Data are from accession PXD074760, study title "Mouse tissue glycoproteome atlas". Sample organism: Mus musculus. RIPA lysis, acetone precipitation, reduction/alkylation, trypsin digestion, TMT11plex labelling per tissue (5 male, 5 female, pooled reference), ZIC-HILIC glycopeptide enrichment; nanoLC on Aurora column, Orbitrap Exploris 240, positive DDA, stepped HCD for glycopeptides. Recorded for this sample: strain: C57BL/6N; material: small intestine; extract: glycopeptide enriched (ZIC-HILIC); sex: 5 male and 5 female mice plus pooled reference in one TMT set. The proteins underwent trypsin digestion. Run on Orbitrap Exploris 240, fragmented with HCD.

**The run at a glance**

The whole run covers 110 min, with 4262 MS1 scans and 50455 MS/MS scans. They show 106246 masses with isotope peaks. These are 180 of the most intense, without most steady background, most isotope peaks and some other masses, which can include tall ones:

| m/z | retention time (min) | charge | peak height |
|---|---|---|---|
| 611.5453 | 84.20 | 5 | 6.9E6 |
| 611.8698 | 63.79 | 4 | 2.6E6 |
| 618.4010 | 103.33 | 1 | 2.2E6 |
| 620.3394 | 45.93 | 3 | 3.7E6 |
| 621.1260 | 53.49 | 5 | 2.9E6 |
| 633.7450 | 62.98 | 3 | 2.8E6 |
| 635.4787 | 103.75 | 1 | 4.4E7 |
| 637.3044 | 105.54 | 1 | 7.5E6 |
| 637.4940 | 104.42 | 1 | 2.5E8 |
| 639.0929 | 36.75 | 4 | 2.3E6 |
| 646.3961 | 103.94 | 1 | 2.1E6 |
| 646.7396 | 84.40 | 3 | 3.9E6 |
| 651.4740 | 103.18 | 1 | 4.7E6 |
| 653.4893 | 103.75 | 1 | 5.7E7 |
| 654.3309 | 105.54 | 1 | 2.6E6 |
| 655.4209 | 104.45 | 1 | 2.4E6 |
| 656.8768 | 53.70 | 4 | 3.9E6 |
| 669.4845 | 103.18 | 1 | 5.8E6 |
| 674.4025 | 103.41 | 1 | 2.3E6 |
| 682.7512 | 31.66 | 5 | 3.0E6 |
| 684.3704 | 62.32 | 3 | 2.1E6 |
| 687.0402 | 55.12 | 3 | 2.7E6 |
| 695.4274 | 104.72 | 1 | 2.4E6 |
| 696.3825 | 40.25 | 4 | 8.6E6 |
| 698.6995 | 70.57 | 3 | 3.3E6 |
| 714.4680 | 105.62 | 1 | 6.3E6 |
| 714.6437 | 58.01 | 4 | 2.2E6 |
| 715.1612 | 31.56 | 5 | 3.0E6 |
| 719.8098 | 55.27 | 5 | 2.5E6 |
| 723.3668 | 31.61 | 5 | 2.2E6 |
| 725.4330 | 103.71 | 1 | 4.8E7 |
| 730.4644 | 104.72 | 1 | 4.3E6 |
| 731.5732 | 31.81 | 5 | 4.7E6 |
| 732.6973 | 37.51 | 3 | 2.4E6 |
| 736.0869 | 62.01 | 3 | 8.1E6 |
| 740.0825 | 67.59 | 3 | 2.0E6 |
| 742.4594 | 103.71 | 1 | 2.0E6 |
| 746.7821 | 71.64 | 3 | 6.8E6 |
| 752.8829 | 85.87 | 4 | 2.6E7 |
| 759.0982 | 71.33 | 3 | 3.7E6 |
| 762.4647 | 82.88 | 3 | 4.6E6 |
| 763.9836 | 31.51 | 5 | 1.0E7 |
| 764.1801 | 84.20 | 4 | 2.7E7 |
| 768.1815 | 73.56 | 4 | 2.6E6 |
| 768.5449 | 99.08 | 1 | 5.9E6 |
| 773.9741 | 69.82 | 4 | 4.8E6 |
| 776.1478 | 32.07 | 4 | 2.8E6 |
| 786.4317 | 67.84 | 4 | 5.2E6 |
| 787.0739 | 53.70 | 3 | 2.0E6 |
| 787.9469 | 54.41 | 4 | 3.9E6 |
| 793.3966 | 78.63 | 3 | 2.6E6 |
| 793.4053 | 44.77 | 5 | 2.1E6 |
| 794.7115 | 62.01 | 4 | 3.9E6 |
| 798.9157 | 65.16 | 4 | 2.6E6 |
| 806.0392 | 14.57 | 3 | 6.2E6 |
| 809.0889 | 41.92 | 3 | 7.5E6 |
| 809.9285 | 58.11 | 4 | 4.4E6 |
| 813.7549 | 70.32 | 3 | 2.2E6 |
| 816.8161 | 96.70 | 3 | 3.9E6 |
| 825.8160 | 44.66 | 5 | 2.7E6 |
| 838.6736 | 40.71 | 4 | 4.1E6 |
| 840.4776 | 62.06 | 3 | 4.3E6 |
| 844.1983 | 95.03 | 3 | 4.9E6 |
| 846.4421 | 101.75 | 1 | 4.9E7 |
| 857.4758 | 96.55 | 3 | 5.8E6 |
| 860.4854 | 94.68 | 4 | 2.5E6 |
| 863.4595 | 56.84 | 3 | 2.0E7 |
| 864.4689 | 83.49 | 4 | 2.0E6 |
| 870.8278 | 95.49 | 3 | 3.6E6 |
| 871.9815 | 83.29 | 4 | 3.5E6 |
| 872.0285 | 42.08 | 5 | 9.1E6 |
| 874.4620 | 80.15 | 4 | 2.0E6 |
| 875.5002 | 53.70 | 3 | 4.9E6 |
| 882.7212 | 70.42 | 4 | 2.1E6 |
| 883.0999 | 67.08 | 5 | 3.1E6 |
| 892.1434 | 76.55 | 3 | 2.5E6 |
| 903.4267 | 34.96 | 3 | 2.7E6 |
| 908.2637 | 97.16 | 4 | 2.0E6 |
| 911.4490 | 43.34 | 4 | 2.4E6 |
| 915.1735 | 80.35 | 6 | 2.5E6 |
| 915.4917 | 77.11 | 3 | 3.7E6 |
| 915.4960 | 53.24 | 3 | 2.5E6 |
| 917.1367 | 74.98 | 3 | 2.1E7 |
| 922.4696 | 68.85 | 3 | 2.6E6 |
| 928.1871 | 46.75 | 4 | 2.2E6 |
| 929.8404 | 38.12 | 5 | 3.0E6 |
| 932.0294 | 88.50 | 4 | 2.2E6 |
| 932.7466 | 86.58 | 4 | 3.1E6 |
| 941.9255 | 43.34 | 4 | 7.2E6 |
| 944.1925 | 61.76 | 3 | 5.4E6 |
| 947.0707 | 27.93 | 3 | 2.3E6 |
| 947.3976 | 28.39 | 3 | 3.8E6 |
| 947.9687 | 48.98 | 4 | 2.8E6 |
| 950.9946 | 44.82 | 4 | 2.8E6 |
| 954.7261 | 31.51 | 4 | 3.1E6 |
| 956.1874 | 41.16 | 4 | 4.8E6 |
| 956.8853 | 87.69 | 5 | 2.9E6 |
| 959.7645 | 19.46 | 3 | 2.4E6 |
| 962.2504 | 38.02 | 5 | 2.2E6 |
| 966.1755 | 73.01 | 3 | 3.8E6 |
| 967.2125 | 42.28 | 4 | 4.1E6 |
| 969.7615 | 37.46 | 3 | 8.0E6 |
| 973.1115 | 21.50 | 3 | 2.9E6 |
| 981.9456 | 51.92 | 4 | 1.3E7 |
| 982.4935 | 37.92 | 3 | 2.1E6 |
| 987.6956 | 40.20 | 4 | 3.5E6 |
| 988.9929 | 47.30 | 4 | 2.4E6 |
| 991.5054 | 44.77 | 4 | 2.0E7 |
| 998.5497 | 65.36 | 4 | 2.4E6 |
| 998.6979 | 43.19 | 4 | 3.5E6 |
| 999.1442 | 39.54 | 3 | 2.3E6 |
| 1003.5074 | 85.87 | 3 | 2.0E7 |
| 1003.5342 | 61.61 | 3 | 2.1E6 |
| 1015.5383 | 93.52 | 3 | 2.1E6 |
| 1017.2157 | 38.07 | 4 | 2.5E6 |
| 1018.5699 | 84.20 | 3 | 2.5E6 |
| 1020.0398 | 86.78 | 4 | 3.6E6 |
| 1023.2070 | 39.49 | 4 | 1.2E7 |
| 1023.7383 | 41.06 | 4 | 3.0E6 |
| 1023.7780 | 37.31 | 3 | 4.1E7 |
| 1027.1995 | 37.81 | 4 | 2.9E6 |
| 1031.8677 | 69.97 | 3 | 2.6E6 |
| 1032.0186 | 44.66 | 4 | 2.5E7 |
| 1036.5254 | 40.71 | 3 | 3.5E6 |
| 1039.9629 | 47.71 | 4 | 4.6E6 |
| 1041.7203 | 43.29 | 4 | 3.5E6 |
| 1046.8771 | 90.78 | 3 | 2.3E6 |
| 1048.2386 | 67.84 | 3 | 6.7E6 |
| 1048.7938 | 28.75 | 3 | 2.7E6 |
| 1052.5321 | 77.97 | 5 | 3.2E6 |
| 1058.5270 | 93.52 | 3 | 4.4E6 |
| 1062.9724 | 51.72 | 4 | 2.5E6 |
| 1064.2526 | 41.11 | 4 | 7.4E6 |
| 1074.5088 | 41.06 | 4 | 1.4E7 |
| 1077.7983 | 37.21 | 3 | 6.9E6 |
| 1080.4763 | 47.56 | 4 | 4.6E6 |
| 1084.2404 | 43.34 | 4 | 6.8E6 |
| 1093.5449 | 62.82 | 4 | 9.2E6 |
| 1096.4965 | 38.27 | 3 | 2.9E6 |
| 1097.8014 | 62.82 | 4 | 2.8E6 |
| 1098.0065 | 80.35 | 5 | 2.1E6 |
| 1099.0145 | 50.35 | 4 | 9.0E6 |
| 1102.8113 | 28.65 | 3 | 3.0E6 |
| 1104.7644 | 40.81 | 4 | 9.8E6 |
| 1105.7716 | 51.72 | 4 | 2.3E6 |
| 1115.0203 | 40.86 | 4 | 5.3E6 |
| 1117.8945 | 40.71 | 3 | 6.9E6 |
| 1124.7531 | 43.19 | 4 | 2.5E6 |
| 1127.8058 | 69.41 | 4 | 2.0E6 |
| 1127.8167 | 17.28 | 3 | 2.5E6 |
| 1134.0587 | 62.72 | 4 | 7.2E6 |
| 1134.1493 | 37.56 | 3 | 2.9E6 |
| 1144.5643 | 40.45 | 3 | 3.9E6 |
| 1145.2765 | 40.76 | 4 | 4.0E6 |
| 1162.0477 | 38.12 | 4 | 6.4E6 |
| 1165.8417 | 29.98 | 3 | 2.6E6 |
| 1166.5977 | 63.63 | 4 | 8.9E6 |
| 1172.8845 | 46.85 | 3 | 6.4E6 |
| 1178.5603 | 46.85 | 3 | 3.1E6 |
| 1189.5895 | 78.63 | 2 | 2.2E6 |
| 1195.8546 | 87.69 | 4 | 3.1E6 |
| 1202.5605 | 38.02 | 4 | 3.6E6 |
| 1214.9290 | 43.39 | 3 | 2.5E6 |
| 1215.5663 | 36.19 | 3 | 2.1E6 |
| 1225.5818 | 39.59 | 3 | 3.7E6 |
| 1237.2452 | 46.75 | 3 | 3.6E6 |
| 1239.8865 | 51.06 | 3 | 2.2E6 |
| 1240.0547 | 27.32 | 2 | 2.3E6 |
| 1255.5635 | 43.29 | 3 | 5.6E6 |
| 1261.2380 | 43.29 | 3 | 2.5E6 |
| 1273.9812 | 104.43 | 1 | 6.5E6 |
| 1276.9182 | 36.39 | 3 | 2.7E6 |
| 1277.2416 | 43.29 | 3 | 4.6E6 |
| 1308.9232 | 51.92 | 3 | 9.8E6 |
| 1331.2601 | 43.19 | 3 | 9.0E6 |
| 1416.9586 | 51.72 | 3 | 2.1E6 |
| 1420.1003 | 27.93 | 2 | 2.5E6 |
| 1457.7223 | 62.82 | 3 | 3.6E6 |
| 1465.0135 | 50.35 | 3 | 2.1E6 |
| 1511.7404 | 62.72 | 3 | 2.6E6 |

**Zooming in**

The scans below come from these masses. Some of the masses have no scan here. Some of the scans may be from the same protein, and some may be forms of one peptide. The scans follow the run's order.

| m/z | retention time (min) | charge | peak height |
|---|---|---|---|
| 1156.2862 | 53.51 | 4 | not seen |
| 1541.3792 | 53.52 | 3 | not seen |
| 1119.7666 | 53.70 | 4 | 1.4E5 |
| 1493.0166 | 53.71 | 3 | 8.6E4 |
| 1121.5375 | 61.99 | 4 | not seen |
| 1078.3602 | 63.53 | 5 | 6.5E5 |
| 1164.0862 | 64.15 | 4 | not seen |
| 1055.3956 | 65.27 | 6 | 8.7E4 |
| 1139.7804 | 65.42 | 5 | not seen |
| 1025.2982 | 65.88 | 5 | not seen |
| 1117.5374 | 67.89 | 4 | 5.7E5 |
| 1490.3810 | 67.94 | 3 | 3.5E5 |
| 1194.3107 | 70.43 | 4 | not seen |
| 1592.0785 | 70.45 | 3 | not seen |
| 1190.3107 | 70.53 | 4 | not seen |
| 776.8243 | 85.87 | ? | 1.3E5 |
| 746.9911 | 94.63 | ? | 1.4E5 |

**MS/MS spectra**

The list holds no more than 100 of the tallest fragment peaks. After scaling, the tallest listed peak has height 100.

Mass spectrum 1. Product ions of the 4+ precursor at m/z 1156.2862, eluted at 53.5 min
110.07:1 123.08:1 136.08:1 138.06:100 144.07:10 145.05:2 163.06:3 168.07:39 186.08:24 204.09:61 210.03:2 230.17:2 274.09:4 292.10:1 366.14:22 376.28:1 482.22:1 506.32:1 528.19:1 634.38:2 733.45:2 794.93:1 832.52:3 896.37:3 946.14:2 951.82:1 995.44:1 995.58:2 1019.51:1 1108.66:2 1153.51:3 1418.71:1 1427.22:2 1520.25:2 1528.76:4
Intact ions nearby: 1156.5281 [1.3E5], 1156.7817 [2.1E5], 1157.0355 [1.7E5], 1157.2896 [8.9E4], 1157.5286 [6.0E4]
Fragment matches: y3 +FC(cam)R = 482.22; y7 = 896.37; y8 +V = 995.44; y10 +SA = 1153.51; b2 +(tmt)-YI = 506.32; b3 +Q = 634.38; b4 +V = 733.45; b5 +V = 832.52; b6 +Y = 995.58; b7 +L = 1108.66; oxonium HexNAc fragment = 138.06; oxonium HexNAc fragment = 144.07; oxonium HexNAc-2H2O = 168.07; oxonium HexNAc-H2O = 186.08; oxonium HexNAc = 204.09; oxonium HexHexNAc = 366.14; oxonium Hex2HexNAc = 528.19; Y0 3+ = 951.82; Y1 3+ = 1019.51; Y0 2+ = 1427.22; Y1 2+ = 1528.76; imm H = 110.07; imm Y = 136.08; cleaved tag = 230.17
Leading candidate: (tmt)-YIQVVYLHNNNISAVGQNDFC(cam)R, glycosylated (about 1769 Da of glycan, composition uncertain)
Estimated probability: 90%

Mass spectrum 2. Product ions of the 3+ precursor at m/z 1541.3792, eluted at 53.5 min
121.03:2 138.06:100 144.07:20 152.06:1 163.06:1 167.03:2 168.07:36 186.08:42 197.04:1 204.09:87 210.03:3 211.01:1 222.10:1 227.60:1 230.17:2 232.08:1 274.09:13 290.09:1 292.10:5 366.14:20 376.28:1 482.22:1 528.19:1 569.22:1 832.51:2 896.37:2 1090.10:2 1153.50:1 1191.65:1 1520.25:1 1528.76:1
Fragment matches: nothing assigned
Leading candidate: no reliable match

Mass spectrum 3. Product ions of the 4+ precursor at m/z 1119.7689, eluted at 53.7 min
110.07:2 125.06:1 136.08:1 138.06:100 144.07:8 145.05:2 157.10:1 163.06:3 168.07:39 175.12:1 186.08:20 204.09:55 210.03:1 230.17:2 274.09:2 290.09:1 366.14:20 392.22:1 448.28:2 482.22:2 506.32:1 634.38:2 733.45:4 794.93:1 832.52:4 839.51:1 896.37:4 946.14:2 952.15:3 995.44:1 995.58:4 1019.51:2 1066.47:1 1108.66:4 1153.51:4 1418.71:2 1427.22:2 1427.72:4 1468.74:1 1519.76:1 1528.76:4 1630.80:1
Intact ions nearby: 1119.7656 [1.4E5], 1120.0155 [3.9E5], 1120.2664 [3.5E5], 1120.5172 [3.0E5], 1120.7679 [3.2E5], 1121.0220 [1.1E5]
Fragment matches: y1 +R = 175.12; y3 +FC(cam) = 482.22; y7 = 896.37; y8 +V = 995.44; y9 +A = 1066.47; y10 +S = 1153.51; b2 +(tmt)-YI = 506.32; b3 +Q = 634.38; b4 +V = 733.45; b5 +V = 832.52; b6 +Y = 995.58; b7 +L = 1108.66; oxonium HexNAc fragment = 138.06; oxonium HexNAc fragment = 144.07; oxonium HexNAc-2H2O = 168.07; oxonium HexNAc-H2O = 186.08; oxonium HexNAc = 204.09; oxonium HexHexNAc = 366.14; Y1 3+ = 1019.51; Y0 2+ = 1427.22; Y1 2+ = 1528.76; imm H = 110.07; imm Y = 136.08; cleaved tag = 230.17; Y0 2+ M+1 = 1427.72
Leading candidate: (tmt)-YIQVVYLHNNNISAVGQNDFC(cam)R plus an N-glycan near 1623 Da; its composition is open
Estimated probability: 90%

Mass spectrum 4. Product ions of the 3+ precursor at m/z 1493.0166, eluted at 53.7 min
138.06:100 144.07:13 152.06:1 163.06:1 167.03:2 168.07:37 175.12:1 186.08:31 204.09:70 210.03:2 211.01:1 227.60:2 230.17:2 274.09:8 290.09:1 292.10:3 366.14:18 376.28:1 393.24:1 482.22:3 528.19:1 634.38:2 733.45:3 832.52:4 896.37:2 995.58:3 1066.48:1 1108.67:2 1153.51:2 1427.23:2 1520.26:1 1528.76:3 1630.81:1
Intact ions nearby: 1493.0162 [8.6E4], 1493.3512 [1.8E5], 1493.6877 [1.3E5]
Fragment matches: y1 +R = 175.12; y3 +FC(cam) = 482.22; y7 = 896.37; y9 +AV = 1066.48; y10 +S = 1153.51; b1 +(tmt)-Y = 393.24; b3 +IQ = 634.38; b4 +V = 733.45; b5 +V = 832.52; b6 +Y = 995.58; b7 +L = 1108.67; oxonium HexNAc fragment = 138.06; oxonium HexNAc fragment = 144.07; oxonium HexNAc-2H2O = 168.07; oxonium HexNAc-H2O = 186.08; oxonium HexNAc = 204.09; oxonium HexHexNAc = 366.14; oxonium Hex2HexNAc = 528.19; Y0 2+ = 1427.23; Y1 2+ = 1528.76; cleaved tag = 230.17
Leading candidate: (tmt)-YIQVVYLHNNNISAVGQNDFC(cam)R, glycosylated (about 1623 Da of glycan, composition uncertain), taking the precursor as the M+1 isotope peak
Estimated probability: 90%

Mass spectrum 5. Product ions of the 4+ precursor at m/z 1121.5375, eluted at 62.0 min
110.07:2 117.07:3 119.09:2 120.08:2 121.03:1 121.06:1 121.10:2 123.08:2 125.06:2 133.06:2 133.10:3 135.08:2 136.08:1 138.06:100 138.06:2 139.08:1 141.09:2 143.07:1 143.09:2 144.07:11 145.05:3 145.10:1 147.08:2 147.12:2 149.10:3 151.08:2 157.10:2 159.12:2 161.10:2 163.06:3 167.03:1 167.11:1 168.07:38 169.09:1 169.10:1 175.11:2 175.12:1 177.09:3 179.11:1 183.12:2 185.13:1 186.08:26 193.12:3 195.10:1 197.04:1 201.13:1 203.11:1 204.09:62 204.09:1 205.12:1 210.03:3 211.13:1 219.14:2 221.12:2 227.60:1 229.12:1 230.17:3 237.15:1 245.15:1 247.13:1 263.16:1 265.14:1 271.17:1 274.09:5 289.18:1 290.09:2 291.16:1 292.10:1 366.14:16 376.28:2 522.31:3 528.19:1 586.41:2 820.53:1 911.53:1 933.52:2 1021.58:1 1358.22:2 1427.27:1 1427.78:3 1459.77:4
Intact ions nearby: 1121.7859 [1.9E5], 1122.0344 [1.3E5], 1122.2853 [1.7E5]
Fragment matches: nothing assigned
Leading candidate: unknown

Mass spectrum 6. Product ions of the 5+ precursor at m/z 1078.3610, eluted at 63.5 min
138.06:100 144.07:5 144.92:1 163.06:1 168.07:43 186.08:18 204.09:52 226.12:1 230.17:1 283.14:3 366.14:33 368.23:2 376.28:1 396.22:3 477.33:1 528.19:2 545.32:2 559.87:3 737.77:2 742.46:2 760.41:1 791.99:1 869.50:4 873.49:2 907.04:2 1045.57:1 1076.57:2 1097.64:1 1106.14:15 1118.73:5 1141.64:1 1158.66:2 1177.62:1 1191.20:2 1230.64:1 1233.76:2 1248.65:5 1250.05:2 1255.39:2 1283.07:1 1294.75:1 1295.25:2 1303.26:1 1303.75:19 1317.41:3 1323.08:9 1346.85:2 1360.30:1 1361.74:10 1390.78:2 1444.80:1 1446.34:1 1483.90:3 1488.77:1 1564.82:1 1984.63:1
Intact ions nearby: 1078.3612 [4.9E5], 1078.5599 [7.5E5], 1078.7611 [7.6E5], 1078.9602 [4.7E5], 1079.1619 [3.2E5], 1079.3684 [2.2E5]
Fragment matches: y1 +K(tmt) = 376.28; y2 +T = 477.33; y6 = 1118.73; y6 2+ = 559.87; y7 +D = 1233.76; y8 +L = 1346.85; y9 +H = 1483.90; y9 2+ = 742.46; y10 2+ +V = 791.99; y12 2+ +TE = 907.04; y16 2+ = 1106.14; y16 3+ = 737.77; y18 2+ +GL = 1191.20; y20 2+ +PQ = 1303.75; y20 3+ = 869.50; y21 2+ +I = 1360.30; y23 2+ +TA = 1446.34; b3 +(tmt)-ISD = 545.32; b5 +TN = 760.41; b6 +I = 873.49; b8 +TA = 1045.57; b9 +I = 1158.66; y16-NH3 2+ = 1097.64; y20-H2O 2+ = 1294.75; y20-NH3 2+ = 1295.25; b9-NH3 = 1141.64; oxonium HexNAc fragment = 138.06; oxonium HexNAc fragment = 144.07; oxonium HexNAc-2H2O = 168.07; oxonium HexNAc-H2O = 186.08; oxonium HexNAc = 204.09; oxonium HexHexNAc = 366.14; oxonium Hex2HexNAc = 528.19; Y0 3+ = 1255.39; Y1 3+ = 1323.08; Y2 3+ = 1390.78; Y3 3+ = 1444.80; PQ internal = 226.12; PQG internal = 283.14; IPQG internal = 396.22; cleaved tag = 230.17
Leading candidate: (tmt)-ISDTNITAIPQGLPTSLTEVHLDGNK(tmt)ITK(tmt) plus an N-glycan near 1623 Da; its composition is open, taking the precursor as the M+1 isotope peak
Estimated probability: 90%

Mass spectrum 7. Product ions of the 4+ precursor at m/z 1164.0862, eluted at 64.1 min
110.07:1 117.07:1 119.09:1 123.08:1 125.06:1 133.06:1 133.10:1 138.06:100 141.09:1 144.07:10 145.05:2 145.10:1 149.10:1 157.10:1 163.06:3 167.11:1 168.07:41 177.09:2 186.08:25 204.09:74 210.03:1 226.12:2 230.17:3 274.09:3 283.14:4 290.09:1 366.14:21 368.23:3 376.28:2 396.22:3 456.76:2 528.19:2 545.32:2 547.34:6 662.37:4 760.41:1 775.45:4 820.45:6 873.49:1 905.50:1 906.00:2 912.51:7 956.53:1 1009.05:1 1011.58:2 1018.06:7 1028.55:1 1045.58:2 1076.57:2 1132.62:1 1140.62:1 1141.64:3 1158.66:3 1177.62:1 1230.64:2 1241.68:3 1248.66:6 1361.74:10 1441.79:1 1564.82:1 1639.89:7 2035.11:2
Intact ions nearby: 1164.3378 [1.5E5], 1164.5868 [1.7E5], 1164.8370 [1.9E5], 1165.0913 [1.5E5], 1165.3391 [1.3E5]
Fragment matches: nothing assigned
Leading candidate: no reliable match

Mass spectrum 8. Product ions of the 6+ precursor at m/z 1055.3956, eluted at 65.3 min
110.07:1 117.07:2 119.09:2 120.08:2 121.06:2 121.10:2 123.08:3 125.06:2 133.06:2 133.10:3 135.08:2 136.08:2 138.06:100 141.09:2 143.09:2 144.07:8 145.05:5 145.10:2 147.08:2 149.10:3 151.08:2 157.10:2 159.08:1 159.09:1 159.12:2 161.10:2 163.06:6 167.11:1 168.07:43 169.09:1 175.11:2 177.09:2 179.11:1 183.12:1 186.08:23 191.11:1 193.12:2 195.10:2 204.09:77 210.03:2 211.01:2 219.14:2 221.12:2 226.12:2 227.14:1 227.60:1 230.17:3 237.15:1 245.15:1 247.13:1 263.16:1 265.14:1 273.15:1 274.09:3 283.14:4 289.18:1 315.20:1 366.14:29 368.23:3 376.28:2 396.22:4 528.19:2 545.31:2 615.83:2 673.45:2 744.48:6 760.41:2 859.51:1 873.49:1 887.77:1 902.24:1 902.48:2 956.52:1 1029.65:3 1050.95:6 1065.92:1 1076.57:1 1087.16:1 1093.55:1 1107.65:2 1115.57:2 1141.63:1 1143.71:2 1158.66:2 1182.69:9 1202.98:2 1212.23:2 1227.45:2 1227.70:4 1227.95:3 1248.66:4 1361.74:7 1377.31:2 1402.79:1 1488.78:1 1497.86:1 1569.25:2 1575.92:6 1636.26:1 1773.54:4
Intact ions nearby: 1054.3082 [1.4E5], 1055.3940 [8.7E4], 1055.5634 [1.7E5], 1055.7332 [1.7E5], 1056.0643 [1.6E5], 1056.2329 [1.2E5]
Fragment matches: nothing assigned
Leading candidate: no reliable match

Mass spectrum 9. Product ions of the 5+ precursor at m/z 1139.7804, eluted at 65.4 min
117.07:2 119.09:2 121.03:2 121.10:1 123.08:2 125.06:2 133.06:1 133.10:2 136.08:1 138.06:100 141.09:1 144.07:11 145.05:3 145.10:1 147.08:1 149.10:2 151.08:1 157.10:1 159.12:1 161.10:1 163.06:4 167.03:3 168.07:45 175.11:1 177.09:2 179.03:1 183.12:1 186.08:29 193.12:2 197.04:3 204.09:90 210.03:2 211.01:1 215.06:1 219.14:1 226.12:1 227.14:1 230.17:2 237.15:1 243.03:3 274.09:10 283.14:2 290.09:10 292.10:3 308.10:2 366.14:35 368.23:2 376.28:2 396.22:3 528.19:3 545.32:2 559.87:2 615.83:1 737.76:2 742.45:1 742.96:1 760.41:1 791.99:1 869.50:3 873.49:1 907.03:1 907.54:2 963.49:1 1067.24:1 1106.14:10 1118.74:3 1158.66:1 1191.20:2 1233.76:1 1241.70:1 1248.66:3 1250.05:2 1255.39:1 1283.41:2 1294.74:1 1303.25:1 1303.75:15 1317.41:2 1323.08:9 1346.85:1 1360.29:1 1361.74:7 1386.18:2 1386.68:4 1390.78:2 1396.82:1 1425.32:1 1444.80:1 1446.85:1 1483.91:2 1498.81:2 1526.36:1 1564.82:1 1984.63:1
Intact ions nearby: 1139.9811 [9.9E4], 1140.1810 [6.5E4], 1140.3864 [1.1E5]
Fragment matches: y1 +K(tmt) = 376.28; y6 = 1118.74; y6 2+ = 559.87; y7 +D = 1233.76; y8 +L = 1346.85; y9 +H = 1483.91; y9 2+ = 742.45; y10 2+ +V = 791.99; y12 2+ +TE = 907.03; y16 2+ = 1106.14; y16 3+ = 737.76; y18 2+ +GL = 1191.20; y20 2+ +PQ = 1303.75; y20 3+ = 869.50; y21 2+ +I = 1360.29; b3 +(tmt)-ISD = 545.32; b5 +TN = 760.41; b6 +I = 873.49; b9 +TAI = 1158.66; y20-H2O 2+ = 1294.74; oxonium HexNAc fragment = 138.06; oxonium HexNAc fragment = 144.07; oxonium HexNAc-2H2O = 168.07; oxonium HexNAc-H2O = 186.08; oxonium HexNAc = 204.09; oxonium HexHexNAc = 366.14; oxonium Hex2HexNAc = 528.19; Y0 3+ = 1255.39; Y1 3+ = 1323.08; Y2 3+ = 1390.78; Y3 3+ = 1444.80; Y4 3+ = 1498.81; PQ internal = 226.12; PQG internal = 283.14; IPQG internal = 396.22; cleaved tag = 230.17; y9 2+ M+1 = 742.96; y12 2+ M+1 = 907.54
Leading candidate: (tmt)-ISDTNITAIPQGLPTSLTEVHLDGNK(tmt)ITK(tmt) plus an N-glycan near 1931 Da; its composition is open
Estimated probability: 90%

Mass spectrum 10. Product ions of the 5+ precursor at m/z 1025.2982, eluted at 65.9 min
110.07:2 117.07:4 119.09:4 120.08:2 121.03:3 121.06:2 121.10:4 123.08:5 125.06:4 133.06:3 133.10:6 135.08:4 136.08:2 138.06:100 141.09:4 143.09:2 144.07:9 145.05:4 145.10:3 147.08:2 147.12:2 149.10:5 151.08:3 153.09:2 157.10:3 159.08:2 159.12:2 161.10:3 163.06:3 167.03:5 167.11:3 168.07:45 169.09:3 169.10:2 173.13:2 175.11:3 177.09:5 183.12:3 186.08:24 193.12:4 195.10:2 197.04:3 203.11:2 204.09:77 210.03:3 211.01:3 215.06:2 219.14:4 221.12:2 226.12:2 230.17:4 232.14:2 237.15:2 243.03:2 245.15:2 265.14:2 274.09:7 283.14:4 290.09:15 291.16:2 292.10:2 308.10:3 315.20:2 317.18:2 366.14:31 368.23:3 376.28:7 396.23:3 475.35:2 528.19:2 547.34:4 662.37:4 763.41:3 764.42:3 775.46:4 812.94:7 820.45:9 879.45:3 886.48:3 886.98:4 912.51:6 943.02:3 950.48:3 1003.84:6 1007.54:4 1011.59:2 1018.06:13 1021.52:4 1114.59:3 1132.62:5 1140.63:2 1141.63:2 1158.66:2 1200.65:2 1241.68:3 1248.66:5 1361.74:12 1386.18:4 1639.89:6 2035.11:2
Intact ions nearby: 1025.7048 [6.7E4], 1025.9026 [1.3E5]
Fragment matches: nothing assigned
Leading candidate: no reliable match

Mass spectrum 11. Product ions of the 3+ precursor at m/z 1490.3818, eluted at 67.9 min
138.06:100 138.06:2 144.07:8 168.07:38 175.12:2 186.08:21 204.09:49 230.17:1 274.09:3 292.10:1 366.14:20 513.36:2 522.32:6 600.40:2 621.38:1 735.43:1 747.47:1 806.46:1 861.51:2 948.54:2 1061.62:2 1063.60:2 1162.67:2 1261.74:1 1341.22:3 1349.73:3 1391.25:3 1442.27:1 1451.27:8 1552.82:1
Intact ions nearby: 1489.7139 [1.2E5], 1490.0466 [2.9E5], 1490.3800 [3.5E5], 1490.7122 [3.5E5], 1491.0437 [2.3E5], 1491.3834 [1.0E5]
Fragment matches: y1 +R = 175.12; y4 +PHL = 522.32; y5 +V = 621.38; y6 +N = 735.43; y7 +A = 806.46; y10 +GSL = 1063.60; b3 +(tmt)-LGL = 513.36; b4 +S = 600.40; b5 +F = 747.47; b6 +N = 861.51; b7 +S = 948.54; b8 +I = 1061.62; b9 +T = 1162.67; b10 +V = 1261.74; oxonium HexNAc fragment = 138.06; oxonium HexNAc fragment = 144.07; oxonium HexNAc-2H2O = 168.07; oxonium HexNAc-H2O = 186.08; oxonium HexNAc = 204.09; oxonium HexHexNAc = 366.14; Y0 2+ = 1349.73; Y1 2+ = 1451.27; Y2 2+ = 1552.82; cleaved tag = 230.17
Leading candidate: (tmt)-LGLSFNSITVMENGSLANVPHLR with an N-glycan of about 1769 Da, composition not settled, taking the precursor as the M+2 isotope peak
Estimated probability: 90%

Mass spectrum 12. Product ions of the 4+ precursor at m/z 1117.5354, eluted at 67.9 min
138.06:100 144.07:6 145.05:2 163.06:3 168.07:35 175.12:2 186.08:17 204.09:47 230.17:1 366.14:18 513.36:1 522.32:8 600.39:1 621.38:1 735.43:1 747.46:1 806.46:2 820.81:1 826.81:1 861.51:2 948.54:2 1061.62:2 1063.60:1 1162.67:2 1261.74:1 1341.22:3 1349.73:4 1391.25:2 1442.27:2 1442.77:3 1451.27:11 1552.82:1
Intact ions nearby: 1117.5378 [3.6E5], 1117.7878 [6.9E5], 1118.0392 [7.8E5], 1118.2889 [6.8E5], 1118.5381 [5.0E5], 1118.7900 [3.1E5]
Fragment matches: y1 +R = 175.12; y4 +PHL = 522.32; y5 +V = 621.38; y6 +N = 735.43; y7 +A = 806.46; y10 +GSL = 1063.60; b3 +(tmt)-LGL = 513.36; b4 +S = 600.39; b5 +F = 747.46; b6 +N = 861.51; b7 +S = 948.54; b8 +I = 1061.62; b9 +T = 1162.67; b10 +V = 1261.74; oxonium HexNAc fragment = 138.06; oxonium HexNAc fragment = 144.07; oxonium HexNAc-2H2O = 168.07; oxonium HexNAc-H2O = 186.08; oxonium HexNAc = 204.09; oxonium HexHexNAc = 366.14; Y0 2+ = 1349.73; Y1 2+ = 1451.27; Y2 2+ = 1552.82; cleaved tag = 230.17
Leading candidate: (tmt)-LGLSFNSITVMENGSLANVPHLR, glycosylated (about 1769 Da of glycan, composition uncertain)
Estimated probability: 90%

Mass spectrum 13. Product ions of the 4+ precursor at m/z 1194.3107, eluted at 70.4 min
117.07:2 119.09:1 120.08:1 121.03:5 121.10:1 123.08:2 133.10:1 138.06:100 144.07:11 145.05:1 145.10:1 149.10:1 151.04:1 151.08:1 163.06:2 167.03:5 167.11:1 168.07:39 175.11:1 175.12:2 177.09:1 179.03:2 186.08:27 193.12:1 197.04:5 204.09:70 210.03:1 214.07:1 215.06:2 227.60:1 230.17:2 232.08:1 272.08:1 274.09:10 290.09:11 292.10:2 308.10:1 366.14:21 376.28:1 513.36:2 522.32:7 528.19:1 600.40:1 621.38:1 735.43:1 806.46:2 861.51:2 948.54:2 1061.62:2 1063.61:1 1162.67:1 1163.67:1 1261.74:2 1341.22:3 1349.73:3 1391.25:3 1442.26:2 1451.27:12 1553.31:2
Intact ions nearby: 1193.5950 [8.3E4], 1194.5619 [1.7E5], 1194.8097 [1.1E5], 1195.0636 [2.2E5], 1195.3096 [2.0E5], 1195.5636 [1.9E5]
Fragment matches: y1 +R = 175.12; y4 +PHL = 522.32; y5 +V = 621.38; y6 +N = 735.43; y7 +A = 806.46; y10 +GSL = 1063.61; b3 +(tmt)-LGL = 513.36; b4 +S = 600.40; b6 +FN = 861.51; b7 +S = 948.54; b8 +I = 1061.62; b9 +T = 1162.67; b10 +V = 1261.74; oxonium HexNAc fragment = 138.06; oxonium HexNAc fragment = 144.07; oxonium HexNAc-2H2O = 168.07; oxonium HexNAc-H2O = 186.08; oxonium HexNAc = 204.09; oxonium NeuAc-H2O = 274.09; oxonium NeuAc = 292.10; oxonium HexHexNAc = 366.14; oxonium Hex2HexNAc = 528.19; Y0 2+ = 1349.73; Y1 2+ = 1451.27; imm F = 120.08; cleaved tag = 230.17; b9 M+1 = 1163.67
Leading candidate: (tmt)-LGLSFNSITVMENGSLANVPHLR with an N-glycan of about 2076 Da, composition not settled
Estimated probability: 90%

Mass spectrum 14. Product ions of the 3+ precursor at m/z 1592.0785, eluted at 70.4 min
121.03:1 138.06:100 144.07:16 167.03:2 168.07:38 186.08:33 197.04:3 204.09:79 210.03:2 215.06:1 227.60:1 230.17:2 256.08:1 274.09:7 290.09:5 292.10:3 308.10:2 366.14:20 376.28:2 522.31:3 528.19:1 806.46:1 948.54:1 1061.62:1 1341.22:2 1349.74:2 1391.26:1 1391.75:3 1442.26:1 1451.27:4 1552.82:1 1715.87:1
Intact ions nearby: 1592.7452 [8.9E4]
Fragment matches: nothing assigned
Leading candidate: no peptide assigned

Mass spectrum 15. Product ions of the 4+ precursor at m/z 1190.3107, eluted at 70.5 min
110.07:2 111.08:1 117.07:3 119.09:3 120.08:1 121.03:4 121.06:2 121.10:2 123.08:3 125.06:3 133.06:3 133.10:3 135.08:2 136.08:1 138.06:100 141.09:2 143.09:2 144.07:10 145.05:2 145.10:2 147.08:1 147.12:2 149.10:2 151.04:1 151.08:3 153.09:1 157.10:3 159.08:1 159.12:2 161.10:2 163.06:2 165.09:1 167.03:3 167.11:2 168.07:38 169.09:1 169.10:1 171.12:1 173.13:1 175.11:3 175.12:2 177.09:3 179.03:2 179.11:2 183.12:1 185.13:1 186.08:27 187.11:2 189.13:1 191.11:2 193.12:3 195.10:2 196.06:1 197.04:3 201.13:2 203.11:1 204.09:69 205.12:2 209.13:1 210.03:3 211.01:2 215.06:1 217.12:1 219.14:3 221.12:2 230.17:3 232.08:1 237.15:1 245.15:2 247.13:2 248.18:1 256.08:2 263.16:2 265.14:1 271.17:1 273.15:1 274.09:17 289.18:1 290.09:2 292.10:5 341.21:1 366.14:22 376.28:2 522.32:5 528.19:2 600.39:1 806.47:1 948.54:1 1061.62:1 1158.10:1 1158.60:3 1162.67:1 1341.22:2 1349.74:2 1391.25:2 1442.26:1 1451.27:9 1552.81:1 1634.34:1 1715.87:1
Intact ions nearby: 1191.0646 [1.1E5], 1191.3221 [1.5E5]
Fragment matches: y1 +R = 175.12; y4 +PHL = 522.32; y7 +ANV = 806.47; b4 = 600.39; b7 +FNS = 948.54; b8 +I = 1061.62; b9 +T = 1162.67; oxonium HexNAc fragment = 138.06; oxonium HexNAc fragment = 144.07; oxonium HexNAc-2H2O = 168.07; oxonium HexNAc-H2O = 186.08; oxonium HexNAc = 204.09; oxonium NeuAc-H2O = 274.09; oxonium NeuAc = 292.10; oxonium HexHexNAc = 366.14; oxonium Hex2HexNAc = 528.19; Y0 2+ = 1349.74; Y1 2+ = 1451.27; Y2 2+ = 1552.81; imm H = 110.07; imm F = 120.08; cleaved tag = 230.17
Leading candidate: (tmt)-LGLSFNSITVMENGSLANVPHLR plus an N-glycan near 2060 Da; its composition is open
Estimated probability: 90%

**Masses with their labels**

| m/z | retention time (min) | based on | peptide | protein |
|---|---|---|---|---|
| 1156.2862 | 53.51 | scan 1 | (tmt)-YIQVVYLHNNNISAVGQNDFC(cam)R plus an N-glycan near 1769 Da; its composition is open | Dcn |
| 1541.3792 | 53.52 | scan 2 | unassigned | - |
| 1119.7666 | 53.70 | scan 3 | (tmt)-YIQVVYLHNNNISAVGQNDFC(cam)R plus an N-glycan near 1623 Da; its composition is open | Dcn |
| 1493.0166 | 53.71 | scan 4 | (tmt)-YIQVVYLHNNNISAVGQNDFC(cam)R plus an N-glycan near 1623 Da; its composition is open, taking the precursor as the M+1 isotope peak | Dcn |
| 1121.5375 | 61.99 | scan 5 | unassigned | - |
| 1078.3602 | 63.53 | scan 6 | (tmt)-ISDTNITAIPQGLPTSLTEVHLDGNK(tmt)ITK(tmt), glycosylated (about 1623 Da of glycan, composition uncertain), taking the precursor as the M+1 isotope peak | Dcn |
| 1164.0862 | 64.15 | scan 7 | unassigned | - |
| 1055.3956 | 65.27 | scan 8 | unassigned | - |
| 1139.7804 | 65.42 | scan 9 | (tmt)-ISDTNITAIPQGLPTSLTEVHLDGNK(tmt)ITK(tmt) with an N-glycan of about 1931 Da, composition not settled | Dcn |
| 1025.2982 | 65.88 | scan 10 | unassigned | - |
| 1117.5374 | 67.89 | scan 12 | (tmt)-LGLSFNSITVMENGSLANVPHLR carrying about 1769 Da of N-glycan of unsettled composition | Dcn |
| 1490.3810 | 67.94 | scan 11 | (tmt)-LGLSFNSITVMENGSLANVPHLR with an N-glycan of about 1769 Da, composition not settled, taking the precursor as the M+2 isotope peak | Dcn |
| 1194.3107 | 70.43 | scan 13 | (tmt)-LGLSFNSITVMENGSLANVPHLR with an N-glycan of about 2076 Da, composition not settled | Dcn |
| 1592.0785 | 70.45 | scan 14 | unassigned | - |
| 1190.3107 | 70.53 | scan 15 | (tmt)-LGLSFNSITVMENGSLANVPHLR with an N-glycan of about 2060 Da, composition not settled | Dcn |
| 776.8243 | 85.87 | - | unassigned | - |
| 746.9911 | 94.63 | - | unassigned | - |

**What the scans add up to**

- Scans 1, 3, 4, 6, 9, 11, 12, 13 and 15: 3 peptides of Decorin (Dcn, P28654). These scans cover residues 202-230, 245-267 and 288-309 of its 354 residues.